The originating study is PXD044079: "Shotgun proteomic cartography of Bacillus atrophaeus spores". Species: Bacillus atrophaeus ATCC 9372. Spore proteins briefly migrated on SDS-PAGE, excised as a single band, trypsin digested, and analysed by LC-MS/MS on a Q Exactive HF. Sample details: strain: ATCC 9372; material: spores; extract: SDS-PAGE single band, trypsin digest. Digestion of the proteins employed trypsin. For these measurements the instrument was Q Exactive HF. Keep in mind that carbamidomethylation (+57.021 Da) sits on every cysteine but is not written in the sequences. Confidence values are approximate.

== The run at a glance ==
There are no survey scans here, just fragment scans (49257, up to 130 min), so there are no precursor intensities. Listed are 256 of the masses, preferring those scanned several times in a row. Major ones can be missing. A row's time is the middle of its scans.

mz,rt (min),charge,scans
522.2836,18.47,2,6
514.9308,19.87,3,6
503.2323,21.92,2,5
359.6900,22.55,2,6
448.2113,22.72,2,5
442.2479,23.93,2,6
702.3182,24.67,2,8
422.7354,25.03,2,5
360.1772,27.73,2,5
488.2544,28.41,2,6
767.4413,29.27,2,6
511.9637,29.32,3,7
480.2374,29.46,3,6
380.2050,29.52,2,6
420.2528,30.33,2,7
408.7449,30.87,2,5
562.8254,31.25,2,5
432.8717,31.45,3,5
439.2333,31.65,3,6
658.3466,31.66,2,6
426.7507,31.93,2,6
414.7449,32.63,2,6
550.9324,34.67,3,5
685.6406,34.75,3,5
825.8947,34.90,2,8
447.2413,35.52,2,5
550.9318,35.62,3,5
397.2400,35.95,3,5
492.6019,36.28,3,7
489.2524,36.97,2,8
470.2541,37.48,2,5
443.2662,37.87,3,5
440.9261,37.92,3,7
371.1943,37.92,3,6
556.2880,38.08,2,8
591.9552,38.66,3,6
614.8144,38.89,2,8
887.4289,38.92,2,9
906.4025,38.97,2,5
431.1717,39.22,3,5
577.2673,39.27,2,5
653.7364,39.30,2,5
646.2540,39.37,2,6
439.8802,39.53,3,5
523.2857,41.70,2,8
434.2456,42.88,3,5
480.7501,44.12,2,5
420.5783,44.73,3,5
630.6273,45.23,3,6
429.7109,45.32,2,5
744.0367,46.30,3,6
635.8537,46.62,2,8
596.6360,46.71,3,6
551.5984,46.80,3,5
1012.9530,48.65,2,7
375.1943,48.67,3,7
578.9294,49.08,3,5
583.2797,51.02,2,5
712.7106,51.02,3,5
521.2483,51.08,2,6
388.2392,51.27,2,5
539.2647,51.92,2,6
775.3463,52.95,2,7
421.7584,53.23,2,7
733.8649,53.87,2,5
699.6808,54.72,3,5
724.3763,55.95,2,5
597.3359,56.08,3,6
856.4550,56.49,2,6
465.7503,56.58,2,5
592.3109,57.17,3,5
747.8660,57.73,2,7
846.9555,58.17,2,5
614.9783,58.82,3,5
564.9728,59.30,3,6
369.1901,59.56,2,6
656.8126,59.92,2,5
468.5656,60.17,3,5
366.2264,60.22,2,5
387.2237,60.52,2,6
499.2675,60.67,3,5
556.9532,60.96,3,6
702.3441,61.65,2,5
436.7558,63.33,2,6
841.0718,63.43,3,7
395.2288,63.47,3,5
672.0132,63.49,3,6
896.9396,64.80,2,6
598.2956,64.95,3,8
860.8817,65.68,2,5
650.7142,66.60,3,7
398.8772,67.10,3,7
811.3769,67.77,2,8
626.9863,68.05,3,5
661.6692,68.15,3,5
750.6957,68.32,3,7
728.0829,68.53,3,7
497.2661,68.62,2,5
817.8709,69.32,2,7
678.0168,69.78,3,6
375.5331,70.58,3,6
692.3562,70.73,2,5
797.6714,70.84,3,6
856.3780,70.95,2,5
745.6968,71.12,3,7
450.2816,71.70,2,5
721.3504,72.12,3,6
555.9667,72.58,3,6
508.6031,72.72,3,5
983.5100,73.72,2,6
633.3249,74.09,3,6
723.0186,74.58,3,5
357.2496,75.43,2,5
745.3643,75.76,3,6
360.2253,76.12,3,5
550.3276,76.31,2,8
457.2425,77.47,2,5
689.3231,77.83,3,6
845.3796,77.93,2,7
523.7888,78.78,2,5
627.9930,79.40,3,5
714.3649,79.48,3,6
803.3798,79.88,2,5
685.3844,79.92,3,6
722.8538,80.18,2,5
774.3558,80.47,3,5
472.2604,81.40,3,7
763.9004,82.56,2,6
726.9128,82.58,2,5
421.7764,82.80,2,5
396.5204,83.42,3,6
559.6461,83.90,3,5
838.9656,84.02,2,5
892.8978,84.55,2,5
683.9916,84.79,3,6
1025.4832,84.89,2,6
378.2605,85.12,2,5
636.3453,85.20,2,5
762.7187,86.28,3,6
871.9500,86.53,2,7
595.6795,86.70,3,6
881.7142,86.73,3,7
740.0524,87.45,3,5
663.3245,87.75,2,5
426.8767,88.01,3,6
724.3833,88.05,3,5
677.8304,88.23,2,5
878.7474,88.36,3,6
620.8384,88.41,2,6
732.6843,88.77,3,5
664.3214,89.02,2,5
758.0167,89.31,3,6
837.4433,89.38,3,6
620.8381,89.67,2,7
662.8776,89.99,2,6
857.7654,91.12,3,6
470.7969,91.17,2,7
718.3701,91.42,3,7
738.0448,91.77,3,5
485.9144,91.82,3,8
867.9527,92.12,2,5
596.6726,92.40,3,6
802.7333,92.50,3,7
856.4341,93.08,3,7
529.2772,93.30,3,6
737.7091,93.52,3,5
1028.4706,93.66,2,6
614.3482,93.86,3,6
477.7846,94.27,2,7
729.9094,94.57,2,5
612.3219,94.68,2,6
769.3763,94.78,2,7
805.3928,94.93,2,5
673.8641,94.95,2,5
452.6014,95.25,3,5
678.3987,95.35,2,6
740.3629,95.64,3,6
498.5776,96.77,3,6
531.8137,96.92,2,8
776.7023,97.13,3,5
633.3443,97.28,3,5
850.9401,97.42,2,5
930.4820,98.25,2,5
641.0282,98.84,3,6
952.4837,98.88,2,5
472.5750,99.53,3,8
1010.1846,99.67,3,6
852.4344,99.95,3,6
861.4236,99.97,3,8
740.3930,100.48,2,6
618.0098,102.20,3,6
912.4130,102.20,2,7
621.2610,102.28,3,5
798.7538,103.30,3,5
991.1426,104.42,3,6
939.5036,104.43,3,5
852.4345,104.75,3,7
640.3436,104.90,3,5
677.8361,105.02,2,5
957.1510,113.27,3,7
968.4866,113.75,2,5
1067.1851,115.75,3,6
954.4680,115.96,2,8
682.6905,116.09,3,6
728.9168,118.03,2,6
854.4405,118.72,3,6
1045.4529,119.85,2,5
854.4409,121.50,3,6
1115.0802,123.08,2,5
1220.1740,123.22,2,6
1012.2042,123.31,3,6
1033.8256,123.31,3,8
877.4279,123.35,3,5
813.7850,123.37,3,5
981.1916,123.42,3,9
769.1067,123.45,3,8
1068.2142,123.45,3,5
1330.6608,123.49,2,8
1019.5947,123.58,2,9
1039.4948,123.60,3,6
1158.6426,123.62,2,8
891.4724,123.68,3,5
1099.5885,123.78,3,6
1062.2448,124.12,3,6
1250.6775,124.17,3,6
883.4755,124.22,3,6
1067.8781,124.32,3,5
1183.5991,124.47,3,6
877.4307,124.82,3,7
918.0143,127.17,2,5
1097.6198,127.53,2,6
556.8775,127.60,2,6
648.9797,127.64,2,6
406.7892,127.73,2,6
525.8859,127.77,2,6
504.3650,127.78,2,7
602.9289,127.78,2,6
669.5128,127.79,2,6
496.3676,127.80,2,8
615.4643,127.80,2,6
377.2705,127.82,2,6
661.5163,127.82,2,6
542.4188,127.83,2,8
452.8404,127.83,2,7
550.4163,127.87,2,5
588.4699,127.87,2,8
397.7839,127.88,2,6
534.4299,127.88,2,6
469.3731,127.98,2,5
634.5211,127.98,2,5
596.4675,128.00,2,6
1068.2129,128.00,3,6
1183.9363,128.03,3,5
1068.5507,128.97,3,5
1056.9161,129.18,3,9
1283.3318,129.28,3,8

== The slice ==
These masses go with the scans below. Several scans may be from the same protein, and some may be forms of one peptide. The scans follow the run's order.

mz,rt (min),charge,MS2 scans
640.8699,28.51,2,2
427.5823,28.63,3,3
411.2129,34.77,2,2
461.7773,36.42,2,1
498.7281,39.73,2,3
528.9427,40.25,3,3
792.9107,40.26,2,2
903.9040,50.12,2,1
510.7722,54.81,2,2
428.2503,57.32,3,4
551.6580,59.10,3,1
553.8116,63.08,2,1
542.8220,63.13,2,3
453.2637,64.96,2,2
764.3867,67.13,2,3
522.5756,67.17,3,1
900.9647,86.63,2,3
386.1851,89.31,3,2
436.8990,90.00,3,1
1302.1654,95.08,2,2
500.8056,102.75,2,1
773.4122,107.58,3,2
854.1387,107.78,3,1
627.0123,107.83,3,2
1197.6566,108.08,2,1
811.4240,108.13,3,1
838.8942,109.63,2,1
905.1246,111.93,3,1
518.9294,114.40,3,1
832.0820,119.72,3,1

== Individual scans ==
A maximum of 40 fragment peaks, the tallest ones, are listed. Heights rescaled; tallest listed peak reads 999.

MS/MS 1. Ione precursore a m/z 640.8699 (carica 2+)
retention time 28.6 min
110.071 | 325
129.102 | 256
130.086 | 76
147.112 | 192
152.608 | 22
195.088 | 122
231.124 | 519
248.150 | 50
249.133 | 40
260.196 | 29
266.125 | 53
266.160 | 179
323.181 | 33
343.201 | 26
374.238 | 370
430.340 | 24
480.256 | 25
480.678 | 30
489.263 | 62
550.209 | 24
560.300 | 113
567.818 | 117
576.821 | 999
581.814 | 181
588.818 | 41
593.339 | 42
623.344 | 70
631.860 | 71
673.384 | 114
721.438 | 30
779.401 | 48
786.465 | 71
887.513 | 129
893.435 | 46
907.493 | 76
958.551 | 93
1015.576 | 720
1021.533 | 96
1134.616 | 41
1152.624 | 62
Shortlist:
* KHGATIIADGGIK - 99%
Source protein: Inosine-5'-monophosphate dehydrogenase (guaB, A0ABM5M3C1)
Matched peaks: y12++ = 576.821, y11 = 1015.576, y4 = 374.238, immonium H = 110.071, y1-H2O = 129.102, y1 = 147.112, b2 = 266.160, y9 = 887.513, internal-HG = 195.088, b12++ = 567.818, y7 = 673.384, y6 = 560.300, b11 = 1021.533, y10 = 958.551, y1-NH3 = 130.086, b9 = 907.493, precursor-H2O++ = 631.860, y8 = 786.465, y12 = 1152.624, y5 = 489.263, internal-HGA = 266.125, b2-H2O = 248.150, b12 = 1134.616, b2-NH3 = 249.133, b3 = 323.181, b7 = 721.438, y2 = 260.196

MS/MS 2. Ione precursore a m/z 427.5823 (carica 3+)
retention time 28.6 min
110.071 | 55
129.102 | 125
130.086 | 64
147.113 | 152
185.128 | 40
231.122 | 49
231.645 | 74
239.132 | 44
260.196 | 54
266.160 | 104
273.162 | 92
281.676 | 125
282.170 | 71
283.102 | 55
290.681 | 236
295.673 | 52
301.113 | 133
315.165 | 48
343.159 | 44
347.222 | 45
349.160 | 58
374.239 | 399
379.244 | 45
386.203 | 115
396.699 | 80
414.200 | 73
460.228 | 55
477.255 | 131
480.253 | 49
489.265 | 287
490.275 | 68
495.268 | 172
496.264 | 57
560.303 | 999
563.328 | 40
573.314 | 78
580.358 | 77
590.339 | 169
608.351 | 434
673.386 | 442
Same neutral mass as scan 1, in a different charge state and at about the same time. Shared peaks include that scan's b2, y1, y2, y4, y5, y6 and y7.
Shortlist:
* KHGATIIADGGIK - 99%
Source protein: Inosine-5'-monophosphate dehydrogenase (guaB, A0ABM5M3C1)
Matched peaks: y6 = 560.303, y7 = 673.386, b6 = 608.351, y4 = 374.239, y5 = 489.265, b5 = 495.268, b6-H2O = 590.339, y1 = 147.113, internal-ADGG = 301.113, b5-H2O = 477.255, y1-H2O = 129.102, b2 = 266.160, a6 = 580.358, y1-NH3 = 130.086, immonium H = 110.071, y2 = 260.196, b6-H2O++ = 295.673, b5-H2O++ = 239.132, internal-DGGI = 343.159, internal-IA = 185.128

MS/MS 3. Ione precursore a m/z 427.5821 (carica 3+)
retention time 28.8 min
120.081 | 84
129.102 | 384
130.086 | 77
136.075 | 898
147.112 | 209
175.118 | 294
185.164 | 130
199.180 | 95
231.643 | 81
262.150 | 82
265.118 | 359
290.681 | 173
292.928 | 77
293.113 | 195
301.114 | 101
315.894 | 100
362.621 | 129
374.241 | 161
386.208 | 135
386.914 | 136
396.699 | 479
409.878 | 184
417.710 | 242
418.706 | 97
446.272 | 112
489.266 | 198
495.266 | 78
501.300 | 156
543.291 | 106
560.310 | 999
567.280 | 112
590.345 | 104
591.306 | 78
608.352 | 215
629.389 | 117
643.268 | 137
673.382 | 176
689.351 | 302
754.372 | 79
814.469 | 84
The same precursor as scan 2 and at about the same time. Shared peaks include that scan's b5, b6, y1, y4, y5, y6 and y7.
Shortlist:
* KHGATIIADGGIK - 99%
Source protein: Inosine-5'-monophosphate dehydrogenase (guaB, A0ABM5M3C1)
Matched peaks: y6 = 560.310, y1-H2O = 129.102, b6 = 608.352, y1 = 147.112, y5 = 489.266, y7 = 673.382, y4 = 374.241, b6-H2O = 590.345, internal-ADGG = 301.114, b5 = 495.266, y1-NH3 = 130.086

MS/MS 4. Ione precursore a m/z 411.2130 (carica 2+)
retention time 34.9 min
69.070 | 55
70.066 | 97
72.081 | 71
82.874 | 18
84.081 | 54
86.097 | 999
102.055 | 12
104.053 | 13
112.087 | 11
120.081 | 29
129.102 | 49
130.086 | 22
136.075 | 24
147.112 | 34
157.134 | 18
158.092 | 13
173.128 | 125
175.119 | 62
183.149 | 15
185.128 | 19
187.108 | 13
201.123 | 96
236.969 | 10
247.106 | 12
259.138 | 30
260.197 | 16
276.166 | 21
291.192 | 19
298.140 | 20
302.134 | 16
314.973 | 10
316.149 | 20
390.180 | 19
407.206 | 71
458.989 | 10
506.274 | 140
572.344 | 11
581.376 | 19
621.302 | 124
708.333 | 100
Shortlist:
* ISDVMTR - 99%
Source protein: Inosine-5'-monophosphate dehydrogenase (guaB, A0ABM5M3C1)
Matched peaks: immonium L/I = 86.097, y4 = 506.274, a2 = 173.128, y5 = 621.302, y6 = 708.333, b2 = 201.123, immonium V = 72.081, y3 = 407.206, y1 = 175.119, y2-NH3 = 259.138, y2 = 276.166, b3 = 316.149, b3-H2O = 298.140, y3-NH3 = 390.180, internal-SDV = 302.134, y1-NH3 = 158.092, immonium M = 104.053, immonium R-NH3 = 112.087

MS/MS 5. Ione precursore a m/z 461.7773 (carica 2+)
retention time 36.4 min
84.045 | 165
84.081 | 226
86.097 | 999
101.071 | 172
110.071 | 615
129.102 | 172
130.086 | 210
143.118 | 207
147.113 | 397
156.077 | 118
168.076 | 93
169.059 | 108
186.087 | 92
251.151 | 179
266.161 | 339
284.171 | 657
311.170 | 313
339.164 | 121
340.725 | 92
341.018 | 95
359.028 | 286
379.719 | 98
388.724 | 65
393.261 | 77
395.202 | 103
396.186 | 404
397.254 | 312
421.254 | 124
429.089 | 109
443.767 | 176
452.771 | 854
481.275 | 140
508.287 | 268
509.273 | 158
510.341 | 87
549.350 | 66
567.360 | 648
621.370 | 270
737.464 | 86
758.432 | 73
Shortlist:
* QGGLGIIHK - 99%
Source protein: Inosine-5'-monophosphate dehydrogenase (guaB, A0ABM5M3C1)
Matched peaks: immonium L/I = 86.097, precursor-H2O++ = 452.771, y2 = 284.171, y5 = 567.360, immonium H = 110.071, b5-NH3 = 396.186, y1 = 147.113, y2-H2O = 266.161, y3 = 397.254, b7-H2O = 621.370, b6-H2O = 508.287, immonium K-NH3 = 84.081, y1-NH3 = 130.086, internal-IH = 251.151, a1 = 101.071, y1-H2O = 129.102, immonium Q-NH3 = 84.045, b6-NH3 = 509.273, internal-GIIH = 421.254, b4-NH3 = 339.164, b2-NH3 = 169.059, b5-H2O = 395.202, b8-H2O++ = 379.719, b2-H2O = 168.076, y6++ = 340.725, b2 = 186.087, y4 = 510.341, y7 = 737.464, b8-H2O = 758.432, b8++ = 388.724

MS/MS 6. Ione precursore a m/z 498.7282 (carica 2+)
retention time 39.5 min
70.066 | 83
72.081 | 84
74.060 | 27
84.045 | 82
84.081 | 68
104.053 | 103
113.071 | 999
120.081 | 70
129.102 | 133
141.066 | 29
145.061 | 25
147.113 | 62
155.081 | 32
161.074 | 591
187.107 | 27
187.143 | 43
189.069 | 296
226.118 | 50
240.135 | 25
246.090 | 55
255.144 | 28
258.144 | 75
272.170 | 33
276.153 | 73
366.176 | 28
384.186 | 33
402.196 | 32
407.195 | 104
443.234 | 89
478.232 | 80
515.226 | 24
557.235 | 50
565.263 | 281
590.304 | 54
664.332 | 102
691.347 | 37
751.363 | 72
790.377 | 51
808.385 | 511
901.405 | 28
Shortlist:
* GMGSVSAMEK - 99%
Source protein: Inosine-5'-monophosphate dehydrogenase (guaB, A0ABM5M3C1)
Matched peaks: a2 = 161.074, y8 = 808.385, b2 = 189.069, y5 = 565.263, y1-H2O = 129.102, y3 = 407.195, immonium M = 104.053, y6 = 664.332, immonium V = 72.081, immonium E-H2O = 84.045, y4 = 478.232, y2-H2O = 258.144, y2 = 276.153, y7 = 751.363, immonium K-NH3 = 84.081, y1 = 147.113, b3 = 246.090, y8-H2O = 790.377, internal-SV = 187.107, internal-GS = 145.061
Likely also present: EAMKDPQTFGNPR, charge 3, m/z 497.57; its peaks: y2 = 272.170, y4 = 443.234, y5 = 590.304, y6 = 691.347, b8 = 901.405

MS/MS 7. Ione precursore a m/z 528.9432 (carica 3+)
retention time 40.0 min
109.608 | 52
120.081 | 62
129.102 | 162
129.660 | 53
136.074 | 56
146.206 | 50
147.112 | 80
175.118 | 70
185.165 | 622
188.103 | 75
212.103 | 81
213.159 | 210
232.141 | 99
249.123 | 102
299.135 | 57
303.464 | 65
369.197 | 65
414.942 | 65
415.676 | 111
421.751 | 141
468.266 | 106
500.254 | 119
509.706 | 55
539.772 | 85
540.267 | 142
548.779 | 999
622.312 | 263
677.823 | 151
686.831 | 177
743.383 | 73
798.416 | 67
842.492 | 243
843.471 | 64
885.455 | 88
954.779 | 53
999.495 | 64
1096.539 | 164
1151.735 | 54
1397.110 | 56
Shortlist:
* VIEFPNSSKDVHGR - 99%
Source protein: Inosine-5'-monophosphate dehydrogenase (guaB, A0ABM5M3C1)
Matched peaks: y10++ = 548.779, a2 = 185.165, y11++ = 622.312, b2 = 213.159, y12++ = 686.831, y10 = 1096.539, y12-H2O++ = 677.823, y10-NH3++ = 540.267, y9++ = 500.254, y4 = 468.266, y2 = 232.141, y8 = 885.455, y10-H2O++ = 539.772, internal-PN = 212.103, y13++ = 743.383, y1 = 175.118, y7 = 798.416, y3 = 369.197, y9 = 999.495, immonium F = 120.081, internal-PNS = 299.135

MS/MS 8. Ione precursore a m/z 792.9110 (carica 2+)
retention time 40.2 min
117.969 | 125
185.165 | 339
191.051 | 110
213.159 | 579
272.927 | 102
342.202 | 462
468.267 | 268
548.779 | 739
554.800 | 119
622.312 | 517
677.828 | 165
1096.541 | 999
Same neutral mass as scan 7, in a different charge state and at about the same time. Recurring here: that scan's b2, y4, y10, y10++ and y11++.
Shortlist:
* VIEFPNSSKDVHGR - 90%
Source protein: Inosine-5'-monophosphate dehydrogenase (guaB, A0ABM5M3C1)
Matched peaks: y10 = 1096.541, y10++ = 548.779, b2 = 213.159, y11++ = 622.312, b3 = 342.202, a2 = 185.165, y4 = 468.267, y12-H2O++ = 677.828

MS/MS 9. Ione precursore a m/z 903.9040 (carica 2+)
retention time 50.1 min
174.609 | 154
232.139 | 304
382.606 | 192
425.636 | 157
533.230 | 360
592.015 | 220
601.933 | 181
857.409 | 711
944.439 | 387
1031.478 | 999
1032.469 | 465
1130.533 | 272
Shortlist:
* LESGECVSSPQVGEDGR via the M+1 peak - 90%
Source protein: N-acetylglutamate synthase (BATR1942_21025, A0ABM5M4M1)
Matched peaks: y10 = 1031.478, y8 = 857.409, y9 = 944.439, y5 = 533.230, y2 = 232.139, y11 = 1130.533

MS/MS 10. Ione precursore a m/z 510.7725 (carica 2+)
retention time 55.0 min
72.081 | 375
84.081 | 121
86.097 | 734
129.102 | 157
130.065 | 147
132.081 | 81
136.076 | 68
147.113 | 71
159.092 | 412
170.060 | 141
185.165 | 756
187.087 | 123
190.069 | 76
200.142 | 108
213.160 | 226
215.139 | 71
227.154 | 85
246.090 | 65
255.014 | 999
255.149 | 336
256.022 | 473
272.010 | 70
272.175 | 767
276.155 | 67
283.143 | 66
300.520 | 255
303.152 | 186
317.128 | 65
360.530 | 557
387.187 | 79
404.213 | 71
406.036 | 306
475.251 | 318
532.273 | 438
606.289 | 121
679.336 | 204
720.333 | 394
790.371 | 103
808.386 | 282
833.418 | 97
Shortlist:
* VIEFPNSSK - 99%
Source protein: Inosine-5'-monophosphate dehydrogenase (guaB, A0ABM5M3C1)
Matched peaks: a2 = 185.165, immonium L/I = 86.097, y5 = 532.273, immonium V = 72.081, y7 = 808.386, b2 = 213.160, y6 = 679.336, y1-H2O = 129.102, immonium K-NH3 = 84.081, y7-H2O = 790.371, y1 = 147.113
Likely also present: WINMAQEK, charge 2, m/z 510.25; its peaks: y2 = 276.155, y3 = 404.213, y4 = 475.251, y5 = 606.289, y6 = 720.333, y7 = 833.418

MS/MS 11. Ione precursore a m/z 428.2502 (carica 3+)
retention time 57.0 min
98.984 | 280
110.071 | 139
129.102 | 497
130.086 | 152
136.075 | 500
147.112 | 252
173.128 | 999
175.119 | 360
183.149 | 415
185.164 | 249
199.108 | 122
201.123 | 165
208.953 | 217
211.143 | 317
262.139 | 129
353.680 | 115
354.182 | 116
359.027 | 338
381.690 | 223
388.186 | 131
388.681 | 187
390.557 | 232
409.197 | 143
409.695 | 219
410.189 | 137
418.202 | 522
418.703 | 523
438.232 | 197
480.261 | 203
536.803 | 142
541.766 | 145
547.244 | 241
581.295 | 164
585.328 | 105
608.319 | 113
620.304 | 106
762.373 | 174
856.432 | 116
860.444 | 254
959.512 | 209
Shortlist:
* LPLVDDQNKLK - 99%
Source protein: Inosine-5'-monophosphate dehydrogenase (guaB, A0ABM5M3C1)
Matched peaks: y1-H2O = 129.102, a2 = 183.149, b2 = 211.143, y7 = 860.444, y1 = 147.112, y10+++ = 390.557, y8 = 959.512, y8++ = 480.261, y1-NH3 = 130.086, y9++ = 536.803, y10++ = 585.328

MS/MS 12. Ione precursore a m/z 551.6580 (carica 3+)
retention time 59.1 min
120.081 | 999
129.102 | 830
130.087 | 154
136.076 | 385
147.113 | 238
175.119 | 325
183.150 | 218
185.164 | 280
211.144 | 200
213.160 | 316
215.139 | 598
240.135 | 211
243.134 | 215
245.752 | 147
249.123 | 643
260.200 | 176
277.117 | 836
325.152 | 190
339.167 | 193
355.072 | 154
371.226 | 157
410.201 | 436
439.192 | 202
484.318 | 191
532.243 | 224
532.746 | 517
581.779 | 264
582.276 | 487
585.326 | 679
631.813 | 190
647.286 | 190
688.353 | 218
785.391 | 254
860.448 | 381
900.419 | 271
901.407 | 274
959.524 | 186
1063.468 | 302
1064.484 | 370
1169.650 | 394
Relative to scan 11, the neutral mass is about 370.22 Da heavier. Recurring here: that scan's y1, y7, y8 and y10++.
Shortlist:
* IEKLPLVDDQNKLK - 99%
Source protein: Inosine-5'-monophosphate dehydrogenase (guaB, A0ABM5M3C1)
Matched peaks: y1-H2O = 129.102, y10++ = 585.326, a2 = 215.139, y10 = 1169.650, y7 = 860.448, y1 = 147.113, b2 = 243.134, b4 = 484.318, y8 = 959.524, y2 = 260.200, b3 = 371.226, y1-NH3 = 130.087

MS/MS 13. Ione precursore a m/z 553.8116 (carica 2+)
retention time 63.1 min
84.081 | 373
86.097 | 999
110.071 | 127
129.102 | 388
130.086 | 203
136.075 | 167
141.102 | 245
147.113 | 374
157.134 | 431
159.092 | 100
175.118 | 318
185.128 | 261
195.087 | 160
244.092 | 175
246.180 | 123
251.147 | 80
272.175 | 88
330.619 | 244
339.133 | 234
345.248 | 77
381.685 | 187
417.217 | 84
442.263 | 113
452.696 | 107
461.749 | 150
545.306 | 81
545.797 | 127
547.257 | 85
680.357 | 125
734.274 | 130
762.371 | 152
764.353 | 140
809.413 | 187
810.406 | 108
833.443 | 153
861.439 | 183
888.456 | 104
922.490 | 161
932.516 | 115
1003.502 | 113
Shortlist:
* ALIEAGANVVK plus a sodium ion in place of a proton (+21.982 Da), site not determined - 90%
Source protein: Inosine-5'-monophosphate dehydrogenase (guaB, A0ABM5M3C1)
Matched peaks: immonium L/I = 86.097, a2 = 157.134, y1-H2O = 129.102, y1 = 147.113, immonium K-NH3 = 84.081, b2 = 185.128, y1-NH3 = 130.086, y8 = 809.413, b9 = 861.439, y9 = 922.490, a9 = 833.443, b8 = 762.371, y9++ = 461.749, y2 = 246.180, y4-NH3 = 442.263, precursor-NH3++ = 545.306, y3 = 345.248

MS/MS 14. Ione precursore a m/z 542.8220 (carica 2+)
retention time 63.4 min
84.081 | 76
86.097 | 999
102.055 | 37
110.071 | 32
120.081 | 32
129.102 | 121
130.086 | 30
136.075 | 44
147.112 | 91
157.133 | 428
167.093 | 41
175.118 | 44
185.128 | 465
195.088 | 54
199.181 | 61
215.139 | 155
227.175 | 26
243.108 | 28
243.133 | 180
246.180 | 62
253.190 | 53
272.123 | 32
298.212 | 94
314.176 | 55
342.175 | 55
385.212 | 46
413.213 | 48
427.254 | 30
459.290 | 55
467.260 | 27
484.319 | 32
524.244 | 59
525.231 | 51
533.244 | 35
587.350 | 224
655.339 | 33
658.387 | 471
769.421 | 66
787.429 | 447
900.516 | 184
Compared with scan 13, the neutral mass is about 21.98 Da lighter. Shared peaks include scan 13's b2, y1 and y2. Moved by the same mass: that scan's y8 to 787.429, y9 to 900.516.
Shortlist:
* ALIEAGANVVK - 99%
Source protein: Inosine-5'-monophosphate dehydrogenase (guaB, A0ABM5M3C1)
Matched peaks: immonium L/I = 86.097, y7 = 658.387, b2 = 185.128, y8 = 787.429, a2 = 157.133, y6 = 587.350, y9 = 900.516, internal-IE = 243.133, internal-IE-CO = 215.139, y1-H2O = 129.102, b3 = 298.212, y1 = 147.112, immonium K-NH3 = 84.081, y8-H2O = 769.421, y2 = 246.180, internal-LI-CO = 199.181, internal-GANV = 342.175, y4 = 459.290, y8-H2O++ = 385.212, immonium E = 102.055, b4 = 427.254, y1-NH3 = 130.086, internal-GAN = 243.108, internal-LI = 227.175

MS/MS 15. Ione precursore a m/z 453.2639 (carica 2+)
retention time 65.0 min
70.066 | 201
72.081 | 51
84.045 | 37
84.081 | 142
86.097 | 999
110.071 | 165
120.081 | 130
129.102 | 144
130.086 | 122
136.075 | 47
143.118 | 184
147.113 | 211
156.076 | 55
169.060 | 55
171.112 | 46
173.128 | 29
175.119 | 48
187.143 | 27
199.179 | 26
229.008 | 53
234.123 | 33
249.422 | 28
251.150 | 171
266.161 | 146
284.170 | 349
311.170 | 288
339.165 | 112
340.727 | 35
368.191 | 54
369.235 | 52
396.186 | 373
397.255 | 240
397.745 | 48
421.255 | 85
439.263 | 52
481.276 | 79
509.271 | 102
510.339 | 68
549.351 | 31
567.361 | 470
Against scan 5, this peptide measures about 17.03 Da lighter. The peaks in common include that scan's y1, y2, y3, y4, y5 and y6++. Shifted by that mass: scan 5's b2 to 169.060.
Shortlist:
* [-17.0265]-QGGLGIIHK - 99%
Source protein: Inosine-5'-monophosphate dehydrogenase (guaB, A0ABM5M3C1)
Matched peaks: immonium L/I = 86.097, y5 = 567.361, b5 = 396.186, y2 = 284.170, a4 = 311.170, y3 = 397.255, y1 = 147.113, internal-GL-CO = 143.118, internal-IH = 251.150, immonium H = 110.071, y2-H2O = 266.161, y1-H2O = 129.102, immonium K-NH3 = 84.081, y1-NH3 = 130.086, b4 = 339.165, b6 = 509.271, internal-GIIH = 421.255, a6 = 481.276, y4 = 510.339, b2 = 169.060, a5 = 368.191, y7++ = 369.235, y8++ = 397.745, internal-GL = 171.112, a1 = 84.045, y6++ = 340.727

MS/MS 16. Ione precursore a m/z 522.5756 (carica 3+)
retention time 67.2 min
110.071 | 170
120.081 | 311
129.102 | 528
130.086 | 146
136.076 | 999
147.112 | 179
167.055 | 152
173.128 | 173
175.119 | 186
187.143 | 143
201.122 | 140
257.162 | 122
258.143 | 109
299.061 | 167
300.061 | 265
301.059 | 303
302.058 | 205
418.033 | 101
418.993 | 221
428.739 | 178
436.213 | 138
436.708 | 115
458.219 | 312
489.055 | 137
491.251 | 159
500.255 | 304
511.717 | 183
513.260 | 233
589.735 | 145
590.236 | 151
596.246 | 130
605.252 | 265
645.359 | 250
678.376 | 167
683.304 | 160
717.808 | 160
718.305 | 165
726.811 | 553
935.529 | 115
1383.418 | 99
Shortlist:
* ISGVPIVDNNEDQK with a calcium ion in place of two protons (+37.947 Da) (unlocalised) - 40%
* something unlisted - 60%
Source protein: Inosine-5'-monophosphate dehydrogenase (guaB, A0ABM5M3C1), if the peptide is right
Matched peaks: y13++ = 726.811, y1-H2O = 129.102, y10++ = 605.252, y1 = 147.112, a2 = 173.128, y13-NH3++ = 718.305, y12++ = 683.304, y13-H2O++ = 717.808, y1-NH3 = 130.086, b2 = 201.122, y10-H2O++ = 596.246, b3 = 258.143

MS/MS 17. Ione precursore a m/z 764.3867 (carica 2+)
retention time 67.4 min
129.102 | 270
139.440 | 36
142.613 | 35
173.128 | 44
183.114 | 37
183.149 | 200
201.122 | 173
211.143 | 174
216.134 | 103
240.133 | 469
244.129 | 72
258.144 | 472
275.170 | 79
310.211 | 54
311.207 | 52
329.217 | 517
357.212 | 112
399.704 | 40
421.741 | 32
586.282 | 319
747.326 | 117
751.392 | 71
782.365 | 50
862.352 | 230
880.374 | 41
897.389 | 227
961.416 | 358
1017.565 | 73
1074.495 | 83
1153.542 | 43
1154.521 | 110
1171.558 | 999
Shortlist:
* ISGVPIVDNNEDQK - 99%
Source protein: Inosine-5'-monophosphate dehydrogenase (guaB, A0ABM5M3C1)
Matched peaks: y10 = 1171.558, a4 = 329.217, b3 = 258.144, b3-H2O = 240.133, y8 = 961.416, y10++ = 586.282, y1-H2O = 129.102, y7 = 862.352, internal-PI-CO = 183.149, internal-PI = 211.143, b2 = 201.122, y6 = 747.326, b4 = 357.212, y10-NH3 = 1154.521, y9 = 1074.495, y2 = 275.170, internal-SGV = 244.129, internal-VPI = 310.211, a2 = 173.128, y10-H2O = 1153.542, b2-H2O = 183.114

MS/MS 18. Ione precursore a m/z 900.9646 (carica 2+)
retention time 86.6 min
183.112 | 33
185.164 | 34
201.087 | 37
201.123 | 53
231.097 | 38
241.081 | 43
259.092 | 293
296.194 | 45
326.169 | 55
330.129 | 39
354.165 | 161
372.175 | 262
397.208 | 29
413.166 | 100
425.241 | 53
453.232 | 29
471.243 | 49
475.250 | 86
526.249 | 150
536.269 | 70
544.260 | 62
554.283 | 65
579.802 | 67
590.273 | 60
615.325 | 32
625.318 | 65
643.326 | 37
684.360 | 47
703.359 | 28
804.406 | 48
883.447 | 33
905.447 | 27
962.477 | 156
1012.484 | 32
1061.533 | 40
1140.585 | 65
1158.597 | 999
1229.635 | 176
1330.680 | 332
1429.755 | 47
Shortlist:
* EELVTAPVGTTLDQAEK - 99%
Source protein: Inosine-5'-monophosphate dehydrogenase (guaB, A0ABM5M3C1)
Matched peaks: y11 = 1158.597, y13 = 1330.680, b2 = 259.092, b3 = 372.175, y12 = 1229.635, b3-H2O = 354.165, y9 = 962.477, y4 = 475.250, y11++ = 579.802, b6-H2O = 625.318, y11-H2O = 1140.585, b5-H2O = 554.283, y5 = 590.273, internal-VT = 201.123, b4 = 471.243, y7 = 804.406, y14 = 1429.755, b2-H2O = 241.081, a2 = 231.097, b6 = 643.326, internal-AE = 201.087, internal-VT-H2O = 183.112, y12++ = 615.325, y8++ = 453.232, y6 = 703.359, y8 = 905.447

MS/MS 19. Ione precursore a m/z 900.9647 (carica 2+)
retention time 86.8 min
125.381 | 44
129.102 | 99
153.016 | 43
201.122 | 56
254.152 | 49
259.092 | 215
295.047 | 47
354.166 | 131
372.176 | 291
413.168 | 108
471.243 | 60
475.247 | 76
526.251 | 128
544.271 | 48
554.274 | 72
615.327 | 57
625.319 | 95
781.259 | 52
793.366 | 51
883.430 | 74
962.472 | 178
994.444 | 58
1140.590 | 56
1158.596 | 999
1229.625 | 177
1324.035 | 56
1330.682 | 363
Same precursor as scan 18 and at about the same time. The peaks in common include that scan's b3, b4, y4, y9, y11, y12, y12++ and y13.
Shortlist:
* EELVTAPVGTTLDQAEK - 90%
Source protein: Inosine-5'-monophosphate dehydrogenase (guaB, A0ABM5M3C1)
Matched peaks: y11 = 1158.596, y13 = 1330.682, b3 = 372.176, b2 = 259.092, y9 = 962.472, y12 = 1229.625, b3-H2O = 354.166, y1-H2O = 129.102, b6-H2O = 625.319, y4 = 475.247, b5-H2O = 554.274, b4 = 471.243, y12++ = 615.327, y11-H2O = 1140.590, internal-VT = 201.122, internal-PVG = 254.152

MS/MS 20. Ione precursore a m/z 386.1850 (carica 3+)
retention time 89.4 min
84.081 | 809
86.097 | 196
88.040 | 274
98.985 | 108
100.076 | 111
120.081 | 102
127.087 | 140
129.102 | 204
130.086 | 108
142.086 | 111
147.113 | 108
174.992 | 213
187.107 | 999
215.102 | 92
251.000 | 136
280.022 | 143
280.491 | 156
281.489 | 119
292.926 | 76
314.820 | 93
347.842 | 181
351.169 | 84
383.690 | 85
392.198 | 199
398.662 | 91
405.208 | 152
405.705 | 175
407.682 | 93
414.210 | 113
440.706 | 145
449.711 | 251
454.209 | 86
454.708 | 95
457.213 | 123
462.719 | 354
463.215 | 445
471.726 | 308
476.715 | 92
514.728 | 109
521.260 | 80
Shortlist:
* DVDLSVELTK with a calcium ion in place of two protons (+37.947 Da); the site is not settled - 30%
* something unlisted - 70%
Source protein: Inosine-5'-monophosphate dehydrogenase (guaB, A0ABM5M3C1), if the peptide is right
Matched peaks: a2 = 187.107, immonium K-NH3 = 84.081, y8-NH3++ = 463.215, y8-H2O++ = 462.719, y8++ = 471.726, a1 = 88.040, y1-H2O = 129.102, immonium L/I = 86.097, y9+++ = 347.842, y7-H2O++ = 405.208, y7++ = 414.210, y1 = 147.113, y1-NH3 = 130.086, y8+++ = 314.820, b2 = 215.102, y9++ = 521.260

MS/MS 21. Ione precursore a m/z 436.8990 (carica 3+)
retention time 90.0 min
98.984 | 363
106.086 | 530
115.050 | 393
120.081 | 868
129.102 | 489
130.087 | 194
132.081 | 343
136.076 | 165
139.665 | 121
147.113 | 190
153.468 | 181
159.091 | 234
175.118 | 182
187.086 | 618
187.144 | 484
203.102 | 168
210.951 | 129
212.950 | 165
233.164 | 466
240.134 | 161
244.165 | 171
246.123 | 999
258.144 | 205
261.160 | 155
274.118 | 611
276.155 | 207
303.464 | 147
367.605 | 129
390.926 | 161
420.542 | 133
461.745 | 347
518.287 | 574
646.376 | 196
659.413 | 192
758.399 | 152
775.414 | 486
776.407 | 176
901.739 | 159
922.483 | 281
Shortlist:
* SWLFEKLEEK - 99%
Source protein: DUF421 domain-containing protein (BATR1942_04205, A0ABM5LVA9)
Matched peaks: a2 = 246.123, immonium F = 120.081, b2 = 274.118, y4 = 518.287, y1-H2O = 129.102, y6 = 775.414, internal-LF-CO = 233.164, y7++ = 461.745, y7 = 922.483, immonium W = 159.091, y2 = 276.155, y2-H2O = 258.144, y5 = 646.376, y1-NH3 = 130.087, y1 = 147.113, y3++ = 203.102, internal-LF = 261.160, y6-NH3 = 758.399

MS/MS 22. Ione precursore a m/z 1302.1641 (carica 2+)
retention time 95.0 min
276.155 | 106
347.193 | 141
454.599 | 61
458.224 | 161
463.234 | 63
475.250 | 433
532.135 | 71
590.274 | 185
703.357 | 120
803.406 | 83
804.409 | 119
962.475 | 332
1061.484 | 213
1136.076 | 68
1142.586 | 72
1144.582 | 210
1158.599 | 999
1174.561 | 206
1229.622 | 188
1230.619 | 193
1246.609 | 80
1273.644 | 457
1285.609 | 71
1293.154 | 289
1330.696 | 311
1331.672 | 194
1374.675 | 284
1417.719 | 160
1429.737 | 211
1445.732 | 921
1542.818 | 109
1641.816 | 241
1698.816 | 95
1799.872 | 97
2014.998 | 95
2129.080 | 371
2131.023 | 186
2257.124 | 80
Compared with scan 19, the neutral mass is about 802.40 Da heavier. Recurring here: scan 19's y4, y9, y11, y12 and y13. Moved by the same mass: that scan's b2 to 1061.484 (b9 here), b3 to 1174.561 (b10 here), b4 to 1273.644 (b11 here).
Shortlist:
* ISDVMTREELVTAPVGTTLDQAEK - 99%
Source protein: Inosine-5'-monophosphate dehydrogenase (guaB, A0ABM5M3C1)
Matched peaks: y11 = 1158.599, b13 = 1445.732, b11 = 1273.644, y4 = 475.250, b20 = 2129.080, y9 = 962.475, y13 = 1330.696, precursor-H2O++ = 1293.154, b12 = 1374.675, b9 = 1061.484, y14 = 1429.737, y21++ = 1144.582, b10 = 1174.561, y12 isotope = 1230.619, y12 = 1229.622, y5 = 590.274, y4-NH3 = 458.224, y3 = 347.193, y6 = 703.357, y7 = 804.409, y15 = 1542.818, y2 = 276.155, b7 = 803.406, b21 = 2257.124, y21-NH3++ = 1136.076

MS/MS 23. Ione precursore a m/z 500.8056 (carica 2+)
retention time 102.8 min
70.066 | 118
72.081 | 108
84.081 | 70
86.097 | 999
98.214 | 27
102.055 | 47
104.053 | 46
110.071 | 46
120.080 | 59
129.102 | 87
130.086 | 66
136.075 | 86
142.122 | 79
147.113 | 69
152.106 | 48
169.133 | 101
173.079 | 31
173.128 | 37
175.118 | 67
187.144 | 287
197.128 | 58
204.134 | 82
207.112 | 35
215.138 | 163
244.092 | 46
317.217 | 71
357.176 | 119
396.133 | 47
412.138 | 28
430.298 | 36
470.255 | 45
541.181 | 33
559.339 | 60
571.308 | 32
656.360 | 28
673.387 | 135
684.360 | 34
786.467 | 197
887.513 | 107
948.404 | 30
Shortlist:
* LTINELLGK - 99%
Source protein: DUF421 domain-containing protein (BATR1942_04205, A0ABM5LVA9)
Matched peaks: immonium L/I = 86.097, a2 = 187.144, y7 = 786.467, b2 = 215.138, y6 = 673.387, internal-INE = 357.176, y8 = 887.513, y1-H2O = 129.102, y2 = 204.134, y3 = 317.217, immonium K-NH3 = 84.081, y1 = 147.113, y1-NH3 = 130.086, y5 = 559.339, b2-H2O = 197.128, immonium E = 102.055, internal-NE = 244.092, y4 = 430.298, b5 = 571.308, y6-NH3 = 656.360

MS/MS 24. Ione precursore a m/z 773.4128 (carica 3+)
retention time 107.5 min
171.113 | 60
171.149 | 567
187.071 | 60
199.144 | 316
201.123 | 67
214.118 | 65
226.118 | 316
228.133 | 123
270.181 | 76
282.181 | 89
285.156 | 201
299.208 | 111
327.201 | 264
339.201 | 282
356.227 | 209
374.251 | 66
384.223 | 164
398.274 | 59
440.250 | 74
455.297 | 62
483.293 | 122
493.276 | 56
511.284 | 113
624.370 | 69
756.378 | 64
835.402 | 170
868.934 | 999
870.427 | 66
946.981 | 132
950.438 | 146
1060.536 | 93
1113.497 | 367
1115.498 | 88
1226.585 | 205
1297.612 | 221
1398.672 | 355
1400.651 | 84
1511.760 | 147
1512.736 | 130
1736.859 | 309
Shortlist:
* VVAGVGVPQITAIYDCATEARK - 99%
Source protein: Inosine-5'-monophosphate dehydrogenase (guaB, A0ABM5M3C1)
Matched peaks: y15++ = 868.934, a2 = 171.149, y9 = 1113.497, y12 = 1398.672, b2 = 199.144, internal-PQ = 226.118, y15 = 1736.859, internal-PQI = 339.201, b4 = 327.201, y11 = 1297.612, y10 = 1226.585, internal-AGVG = 285.156, y7 = 835.402, y13 = 1511.760, y8 = 950.438, y17++ = 946.981, internal-VAG = 228.133, b6 = 483.293, internal-PQITA = 511.284, a4 = 299.208, y20++ = 1060.536, b3 = 270.181, internal-PQIT = 440.250, internal-PQITAI = 624.370, y3 = 374.251, internal-GVG = 214.118, y13++ = 756.378, a6 = 455.297, internal-VA = 171.113

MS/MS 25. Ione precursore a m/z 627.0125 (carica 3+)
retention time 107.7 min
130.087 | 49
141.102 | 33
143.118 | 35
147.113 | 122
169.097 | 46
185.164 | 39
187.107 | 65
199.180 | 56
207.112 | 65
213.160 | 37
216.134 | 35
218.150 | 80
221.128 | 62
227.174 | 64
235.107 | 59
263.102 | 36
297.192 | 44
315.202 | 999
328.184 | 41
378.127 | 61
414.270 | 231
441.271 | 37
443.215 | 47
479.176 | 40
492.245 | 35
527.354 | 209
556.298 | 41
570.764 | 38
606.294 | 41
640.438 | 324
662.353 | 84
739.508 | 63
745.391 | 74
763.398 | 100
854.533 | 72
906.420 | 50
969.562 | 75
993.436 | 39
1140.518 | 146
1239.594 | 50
Shortlist:
* FSKEGLTFDDVLLVPAK - 99%
Source protein: Inosine-5'-monophosphate dehydrogenase (guaB, A0ABM5M3C1)
Matched peaks: y3 = 315.202, y6 = 640.438, y4 = 414.270, y5 = 527.354, b10 = 1140.518, y1 = 147.113, b7 = 763.398, b6 = 662.353, y2 = 218.150, y9 = 969.562, b7-H2O = 745.391, y8 = 854.533, a2 = 207.112, internal-LL = 227.174, y7 = 739.508, internal-FDD = 378.127, b2 = 235.107, internal-LL-CO = 199.180, b11 = 1239.594, y1-NH3 = 130.087, internal-DDVL = 443.215, internal-PA = 169.097, y3-H2O = 297.192, internal-DVL = 328.184, internal-TFDD = 479.176, internal-VL-CO = 185.164, b10++ = 570.764, internal-DVLL = 441.271, internal-VL = 213.160, internal-FD = 263.102, b4 = 492.245, internal-SK = 216.134, internal-PA-CO = 141.102

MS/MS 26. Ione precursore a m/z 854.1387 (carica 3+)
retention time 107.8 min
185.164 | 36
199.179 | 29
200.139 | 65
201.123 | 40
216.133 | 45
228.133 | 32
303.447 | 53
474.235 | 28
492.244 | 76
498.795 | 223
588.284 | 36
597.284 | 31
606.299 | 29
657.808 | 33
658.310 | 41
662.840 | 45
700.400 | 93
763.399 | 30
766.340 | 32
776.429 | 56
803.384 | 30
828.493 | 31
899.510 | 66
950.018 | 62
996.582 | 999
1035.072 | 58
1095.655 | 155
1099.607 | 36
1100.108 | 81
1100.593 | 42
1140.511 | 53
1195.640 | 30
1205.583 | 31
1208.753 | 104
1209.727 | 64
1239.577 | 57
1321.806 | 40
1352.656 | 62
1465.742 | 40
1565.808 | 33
Relative to scan 25, this peptide measures about 681.38 Da heavier. The peaks in common include that scan's b4, b7, b10 and b11. Shifted by that mass: scan 25's y1 to 828.493 (y7 here), y3 to 996.582 (y9 here), y4 to 1095.655 (y10 here), y5 to 1208.753 (y11 here), y6 to 1321.806 (y12 here).
Shortlist:
* FSKEGLTFDDVLLVPAKSEVLPR - 99%
Source protein: Inosine-5'-monophosphate dehydrogenase (guaB, A0ABM5M3C1)
Matched peaks: y9 = 996.582, y9++ = 498.795, y10 = 1095.655, y11 = 1208.753, y6 = 700.400, y20++ isotope = 1100.108, b4 = 492.244, y16++ = 899.510, internal-AK = 200.139, y17++ = 950.018, b12 = 1352.656, y19++ = 1035.072, b11 = 1239.577, b10 = 1140.511, internal-SK = 216.133, b13 = 1465.742, y12 = 1321.806, y20++ = 1099.607, y7 = 828.493, b7 = 763.399, b4-H2O = 474.235

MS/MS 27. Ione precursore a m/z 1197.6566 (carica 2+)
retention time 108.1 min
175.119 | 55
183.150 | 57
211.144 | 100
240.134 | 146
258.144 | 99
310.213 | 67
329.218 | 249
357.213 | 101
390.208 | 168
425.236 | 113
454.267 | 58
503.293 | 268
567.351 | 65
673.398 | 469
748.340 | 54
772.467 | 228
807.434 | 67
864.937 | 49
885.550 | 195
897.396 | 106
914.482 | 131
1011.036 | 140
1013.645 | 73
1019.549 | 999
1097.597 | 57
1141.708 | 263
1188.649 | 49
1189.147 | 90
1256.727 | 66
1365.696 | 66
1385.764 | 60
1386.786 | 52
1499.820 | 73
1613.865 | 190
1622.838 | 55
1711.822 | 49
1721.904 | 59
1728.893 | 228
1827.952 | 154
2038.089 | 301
Compared with scan 17, this peptide measures about 866.54 Da heavier. Shared peaks include scan 17's b3 and b4. Moved by the same mass: that scan's y2 to 1141.708 (y10 here), y6 to 1613.865 (y14 here), y7 to 1728.893 (y15 here), y8 to 1827.952 (y16 here), y10 to 2038.089 (y18 here).
Shortlist:
* ISGVPIVDNNEDQKLVGIITNR - 99%
Source protein: Inosine-5'-monophosphate dehydrogenase (guaB, A0ABM5M3C1)
Matched peaks: y18++ = 1019.549, y6 = 673.398, y18 = 2038.089, y4 = 503.293, y10 = 1141.708, a4 = 329.218, y7 = 772.467, y15 = 1728.893, y8 = 885.550, y14 = 1613.865, y3 = 390.208, y16 = 1827.952, b3-H2O = 240.134, y18-NH3++ = 1011.036, y16++ = 914.482, internal-PIVD = 425.236, b4 = 357.213, internal-PI = 211.144, b3 = 258.144, precursor-NH3++ = 1189.147, y13 = 1499.820, y9 = 1013.645, internal-VPI = 310.213, y14++ = 807.434, y11 = 1256.727, b6 = 567.351, y12 = 1385.764, b16 = 1721.904, b5 = 454.267, y20++ = 1097.597, internal-PI-CO = 183.150, y1 = 175.119, b15 = 1622.838, y15++ = 864.937, precursor-H2O++ = 1188.649

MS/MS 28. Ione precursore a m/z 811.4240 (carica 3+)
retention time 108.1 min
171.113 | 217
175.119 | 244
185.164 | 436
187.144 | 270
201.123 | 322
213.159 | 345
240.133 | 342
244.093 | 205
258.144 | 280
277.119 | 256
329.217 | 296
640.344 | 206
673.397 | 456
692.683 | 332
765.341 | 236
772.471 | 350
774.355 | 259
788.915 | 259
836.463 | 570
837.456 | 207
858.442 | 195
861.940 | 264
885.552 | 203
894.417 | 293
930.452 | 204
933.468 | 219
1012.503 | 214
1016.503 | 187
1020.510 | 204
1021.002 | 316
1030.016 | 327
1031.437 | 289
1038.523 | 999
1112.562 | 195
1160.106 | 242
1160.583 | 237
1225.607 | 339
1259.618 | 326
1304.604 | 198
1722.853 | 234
Shortlist:
* ISGVPIVDNNEDQKLVGIITNR + a potassium ion in place of a proton (+37.956 Da) (site open) - 40%
* something unlisted - 60%
Source protein: Inosine-5'-monophosphate dehydrogenase (guaB, A0ABM5M3C1), if the peptide is right
Matched peaks: y18++ = 1038.523, y6 = 673.397, y7 = 772.471, b3-H2O = 240.133, y18-NH3++ = 1030.016, b2 = 201.123, b3 = 258.144, b14++ = 774.355, y1 = 175.119, y21++ = 1160.106, b14-H2O++ = 765.341, y16++ = 933.468, y8 = 885.552

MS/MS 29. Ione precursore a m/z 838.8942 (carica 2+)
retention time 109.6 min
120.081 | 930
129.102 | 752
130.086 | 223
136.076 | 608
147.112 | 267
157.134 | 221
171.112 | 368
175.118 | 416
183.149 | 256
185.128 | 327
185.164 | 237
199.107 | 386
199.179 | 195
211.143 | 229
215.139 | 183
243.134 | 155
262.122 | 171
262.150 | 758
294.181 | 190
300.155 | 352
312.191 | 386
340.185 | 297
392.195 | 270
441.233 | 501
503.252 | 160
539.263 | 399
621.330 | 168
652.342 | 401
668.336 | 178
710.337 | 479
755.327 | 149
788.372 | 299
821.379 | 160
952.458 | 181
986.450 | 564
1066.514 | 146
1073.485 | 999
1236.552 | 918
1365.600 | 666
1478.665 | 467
Shortlist:
* TPLEYSFEFVSDSR - 99%
Source protein: TagF (BATR1942_19700, A0ABN3ZGW3)
Matched peaks: y9 = 1073.485, immonium F = 120.081, y10 = 1236.552, y2 = 262.150, y11 = 1365.600, immonium Y = 136.076, y8 = 986.450, b4 = 441.233, y6 = 710.337, y12 = 1478.665, y1 = 175.118, b2 = 199.107, b3 = 312.191, a2 = 171.112, y13++ = 788.372, internal-PLE = 340.185, internal-PL-CO = 183.149, internal-PL = 211.143, b3-H2O = 294.181, internal-LE-CO = 215.139, internal-PLEY = 503.252, y7-H2O = 821.379, internal-LE = 243.134

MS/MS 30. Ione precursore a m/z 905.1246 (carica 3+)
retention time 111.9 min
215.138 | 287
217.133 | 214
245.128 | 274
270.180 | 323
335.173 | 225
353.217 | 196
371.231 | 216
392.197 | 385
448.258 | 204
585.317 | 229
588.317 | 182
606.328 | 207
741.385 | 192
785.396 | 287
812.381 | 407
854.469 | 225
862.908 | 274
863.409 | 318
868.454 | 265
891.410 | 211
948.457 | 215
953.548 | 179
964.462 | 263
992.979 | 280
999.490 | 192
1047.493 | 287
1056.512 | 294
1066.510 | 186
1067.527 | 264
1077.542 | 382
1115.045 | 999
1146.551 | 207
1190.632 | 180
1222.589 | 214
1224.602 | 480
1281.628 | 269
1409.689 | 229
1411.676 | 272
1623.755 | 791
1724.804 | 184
Shortlist:
* GVITNPFFLTPDHQVFDAEHLMGK - 90%
Source protein: Inosine-5'-monophosphate dehydrogenase (guaB, A0ABM5M3C1)
Matched peaks: y19++ = 1115.045, y14 = 1623.755, y14++ = 812.381, internal-PFF = 392.197, b3 = 270.180, y15++ isotope = 863.409, b19-NH3++ = 1056.512, y9 = 1047.493, internal-IT = 215.138, y7 = 785.396, y17++ = 992.979, y15++ = 862.908, internal-PF = 245.128, y12 = 1411.676, y5 = 585.317, y3 = 335.173, b4 = 371.231, y21++ = 1222.589, internal-PF-CO = 217.133, internal-PFFLT = 606.328, y10 = 1146.551, y4 = 448.258, b4-H2O = 353.217, y18++ = 1066.510, y15 = 1724.804

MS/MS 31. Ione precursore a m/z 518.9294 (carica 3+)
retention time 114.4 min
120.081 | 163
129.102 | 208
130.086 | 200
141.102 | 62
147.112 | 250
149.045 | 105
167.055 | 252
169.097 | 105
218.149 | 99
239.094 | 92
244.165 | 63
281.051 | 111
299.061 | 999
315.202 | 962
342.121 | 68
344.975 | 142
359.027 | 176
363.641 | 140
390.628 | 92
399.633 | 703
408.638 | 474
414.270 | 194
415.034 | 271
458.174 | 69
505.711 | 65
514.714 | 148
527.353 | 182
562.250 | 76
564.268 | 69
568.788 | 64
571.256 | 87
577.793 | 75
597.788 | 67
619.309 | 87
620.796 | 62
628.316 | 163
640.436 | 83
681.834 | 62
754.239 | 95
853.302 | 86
Relative to scan 25, the neutral mass is about 324.25 Da lighter. Recurring here: scan 25's y1, y2, y3, y4, y5 and y6.
Shortlist:
* EGLTFDDVLLVPAK + a calcium ion in place of two protons (+37.947 Da) (site open) - 90%
Source protein: Inosine-5'-monophosphate dehydrogenase (guaB, A0ABM5M3C1)
Matched peaks: y3 = 315.202, y1 = 147.112, y1-H2O = 129.102, y1-NH3 = 130.086, y4 = 414.270, y5 = 527.353, immonium F = 120.081, y11++ = 628.316, y2 = 218.149, y11-H2O++ = 619.309, y6 = 640.436, y10++ = 577.793, y10-H2O++ = 568.788

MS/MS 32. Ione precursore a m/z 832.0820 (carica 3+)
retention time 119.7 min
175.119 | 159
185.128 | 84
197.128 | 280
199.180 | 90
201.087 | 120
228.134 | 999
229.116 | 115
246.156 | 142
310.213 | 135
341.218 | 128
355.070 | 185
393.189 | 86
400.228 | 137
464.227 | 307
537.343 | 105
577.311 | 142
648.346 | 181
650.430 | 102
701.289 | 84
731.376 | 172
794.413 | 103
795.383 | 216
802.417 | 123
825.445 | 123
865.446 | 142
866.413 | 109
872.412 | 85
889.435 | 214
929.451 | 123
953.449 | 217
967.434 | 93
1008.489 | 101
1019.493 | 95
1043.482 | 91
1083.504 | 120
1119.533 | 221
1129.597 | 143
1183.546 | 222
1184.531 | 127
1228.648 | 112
Shortlist:
* LNIPVISAGMDTVTESAM[+15.9949]AIAM[+15.9949]AR - 99%
Source protein: Inosine-5'-monophosphate dehydrogenase (guaB, A0ABM5M3C1)
Matched peaks: b2 = 228.134, y4 = 464.227, internal-PV = 197.128, y11 = 1183.546, y9 = 953.449, y7 = 795.383, y6 = 648.346, y1 = 175.119, y2 = 246.156, y5 = 577.311, y4-CH4SO = 400.228, internal-IPV = 310.213, b3 = 341.218, y8-CH4SO = 802.417, y8 = 866.413, b5 = 537.343, b6 = 650.430, y3 = 393.189, internal-AI = 185.128

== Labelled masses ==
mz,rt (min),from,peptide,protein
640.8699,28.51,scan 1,KHGATIIADGGIK,guaB
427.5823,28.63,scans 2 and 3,KHGATIIADGGIK,guaB
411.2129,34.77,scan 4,ISDVMTR,guaB
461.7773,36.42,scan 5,QGGLGIIHK,guaB
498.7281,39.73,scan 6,GMGSVSAMEK,guaB
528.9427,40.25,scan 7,VIEFPNSSKDVHGR,guaB
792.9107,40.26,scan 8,VIEFPNSSKDVHGR,guaB
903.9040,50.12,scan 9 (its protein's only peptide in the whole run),LESGECVSSPQVGEDGR via the M+1 peak,N-acetylglutamate synthase (A0ABM5M4M1) (rests on one peptide)
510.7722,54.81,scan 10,VIEFPNSSK,guaB
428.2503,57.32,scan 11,LPLVDDQNKLK,guaB
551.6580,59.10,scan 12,IEKLPLVDDQNKLK,guaB
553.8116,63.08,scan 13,"ALIEAGANVVK, carrying a sodium ion in place of a proton (+21.982 Da) at an undetermined site",guaB
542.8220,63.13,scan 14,ALIEAGANVVK,guaB
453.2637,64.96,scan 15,[-17.0265]-QGGLGIIHK,guaB
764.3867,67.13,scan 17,ISGVPIVDNNEDQK,guaB
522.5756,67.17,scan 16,ISGVPIVDNNEDQK + a calcium ion in place of two protons (+37.947 Da) (site open) (only a guess),"guaB, if the peptide is right"
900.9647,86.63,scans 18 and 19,EELVTAPVGTTLDQAEK,guaB
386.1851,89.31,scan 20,DVDLSVELTK with a calcium ion in place of two protons (+37.947 Da) (unlocalised) (only a guess),"guaB, if the peptide is right"
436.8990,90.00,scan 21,SWLFEKLEEK,DUF421 domain-containing protein (A0ABM5LVA9)
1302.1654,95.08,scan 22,ISDVMTREELVTAPVGTTLDQAEK,guaB
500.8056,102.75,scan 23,LTINELLGK,DUF421 domain-containing protein (A0ABM5LVA9)
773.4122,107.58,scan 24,VVAGVGVPQITAIYDCATEARK,guaB
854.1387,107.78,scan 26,FSKEGLTFDDVLLVPAKSEVLPR,guaB
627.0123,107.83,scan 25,FSKEGLTFDDVLLVPAK,guaB
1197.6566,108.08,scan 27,ISGVPIVDNNEDQKLVGIITNR,guaB
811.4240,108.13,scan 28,"ISGVPIVDNNEDQKLVGIITNR and a potassium ion in place of a proton (+37.956 Da), position not fixed by the fragments (only a guess)","guaB, if the peptide is right"
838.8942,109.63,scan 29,TPLEYSFEFVSDSR,TagF (A0ABN3ZGW3)
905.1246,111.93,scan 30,GVITNPFFLTPDHQVFDAEHLMGK,guaB
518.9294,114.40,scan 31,EGLTFDDVLLVPAK with a calcium ion in place of two protons (+37.947 Da) (unlocalised),guaB
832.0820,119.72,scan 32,LNIPVISAGMDTVTESAM[+15.9949]AIAM[+15.9949]AR,guaB

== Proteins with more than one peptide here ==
- Scans 1, 2, 3, 4, 5, 6, 7, 8, 10, 11, 12, 13, 14, 15, 17, 18, 19, 22, 24, 25, 26, 27, 30, 31 and 32: 19 peptides of Inosine-5'-monophosphate dehydrogenase (guaB, A0ABM5M3C1). These scans cover residues 6-28, 42-74, 94-117, 120-141, 153-176, 183-196, 207-220, 289-299, 312-345 and 390-399 of its 488 residues. Scans 16, 20 and 28 may belong here too.
- Scans 21 and 23: 2 peptides of DUF421 domain-containing protein (BATR1942_04205, A0ABM5LVA9). These scans cover residues 111-119 and 190-199 of its 244 residues.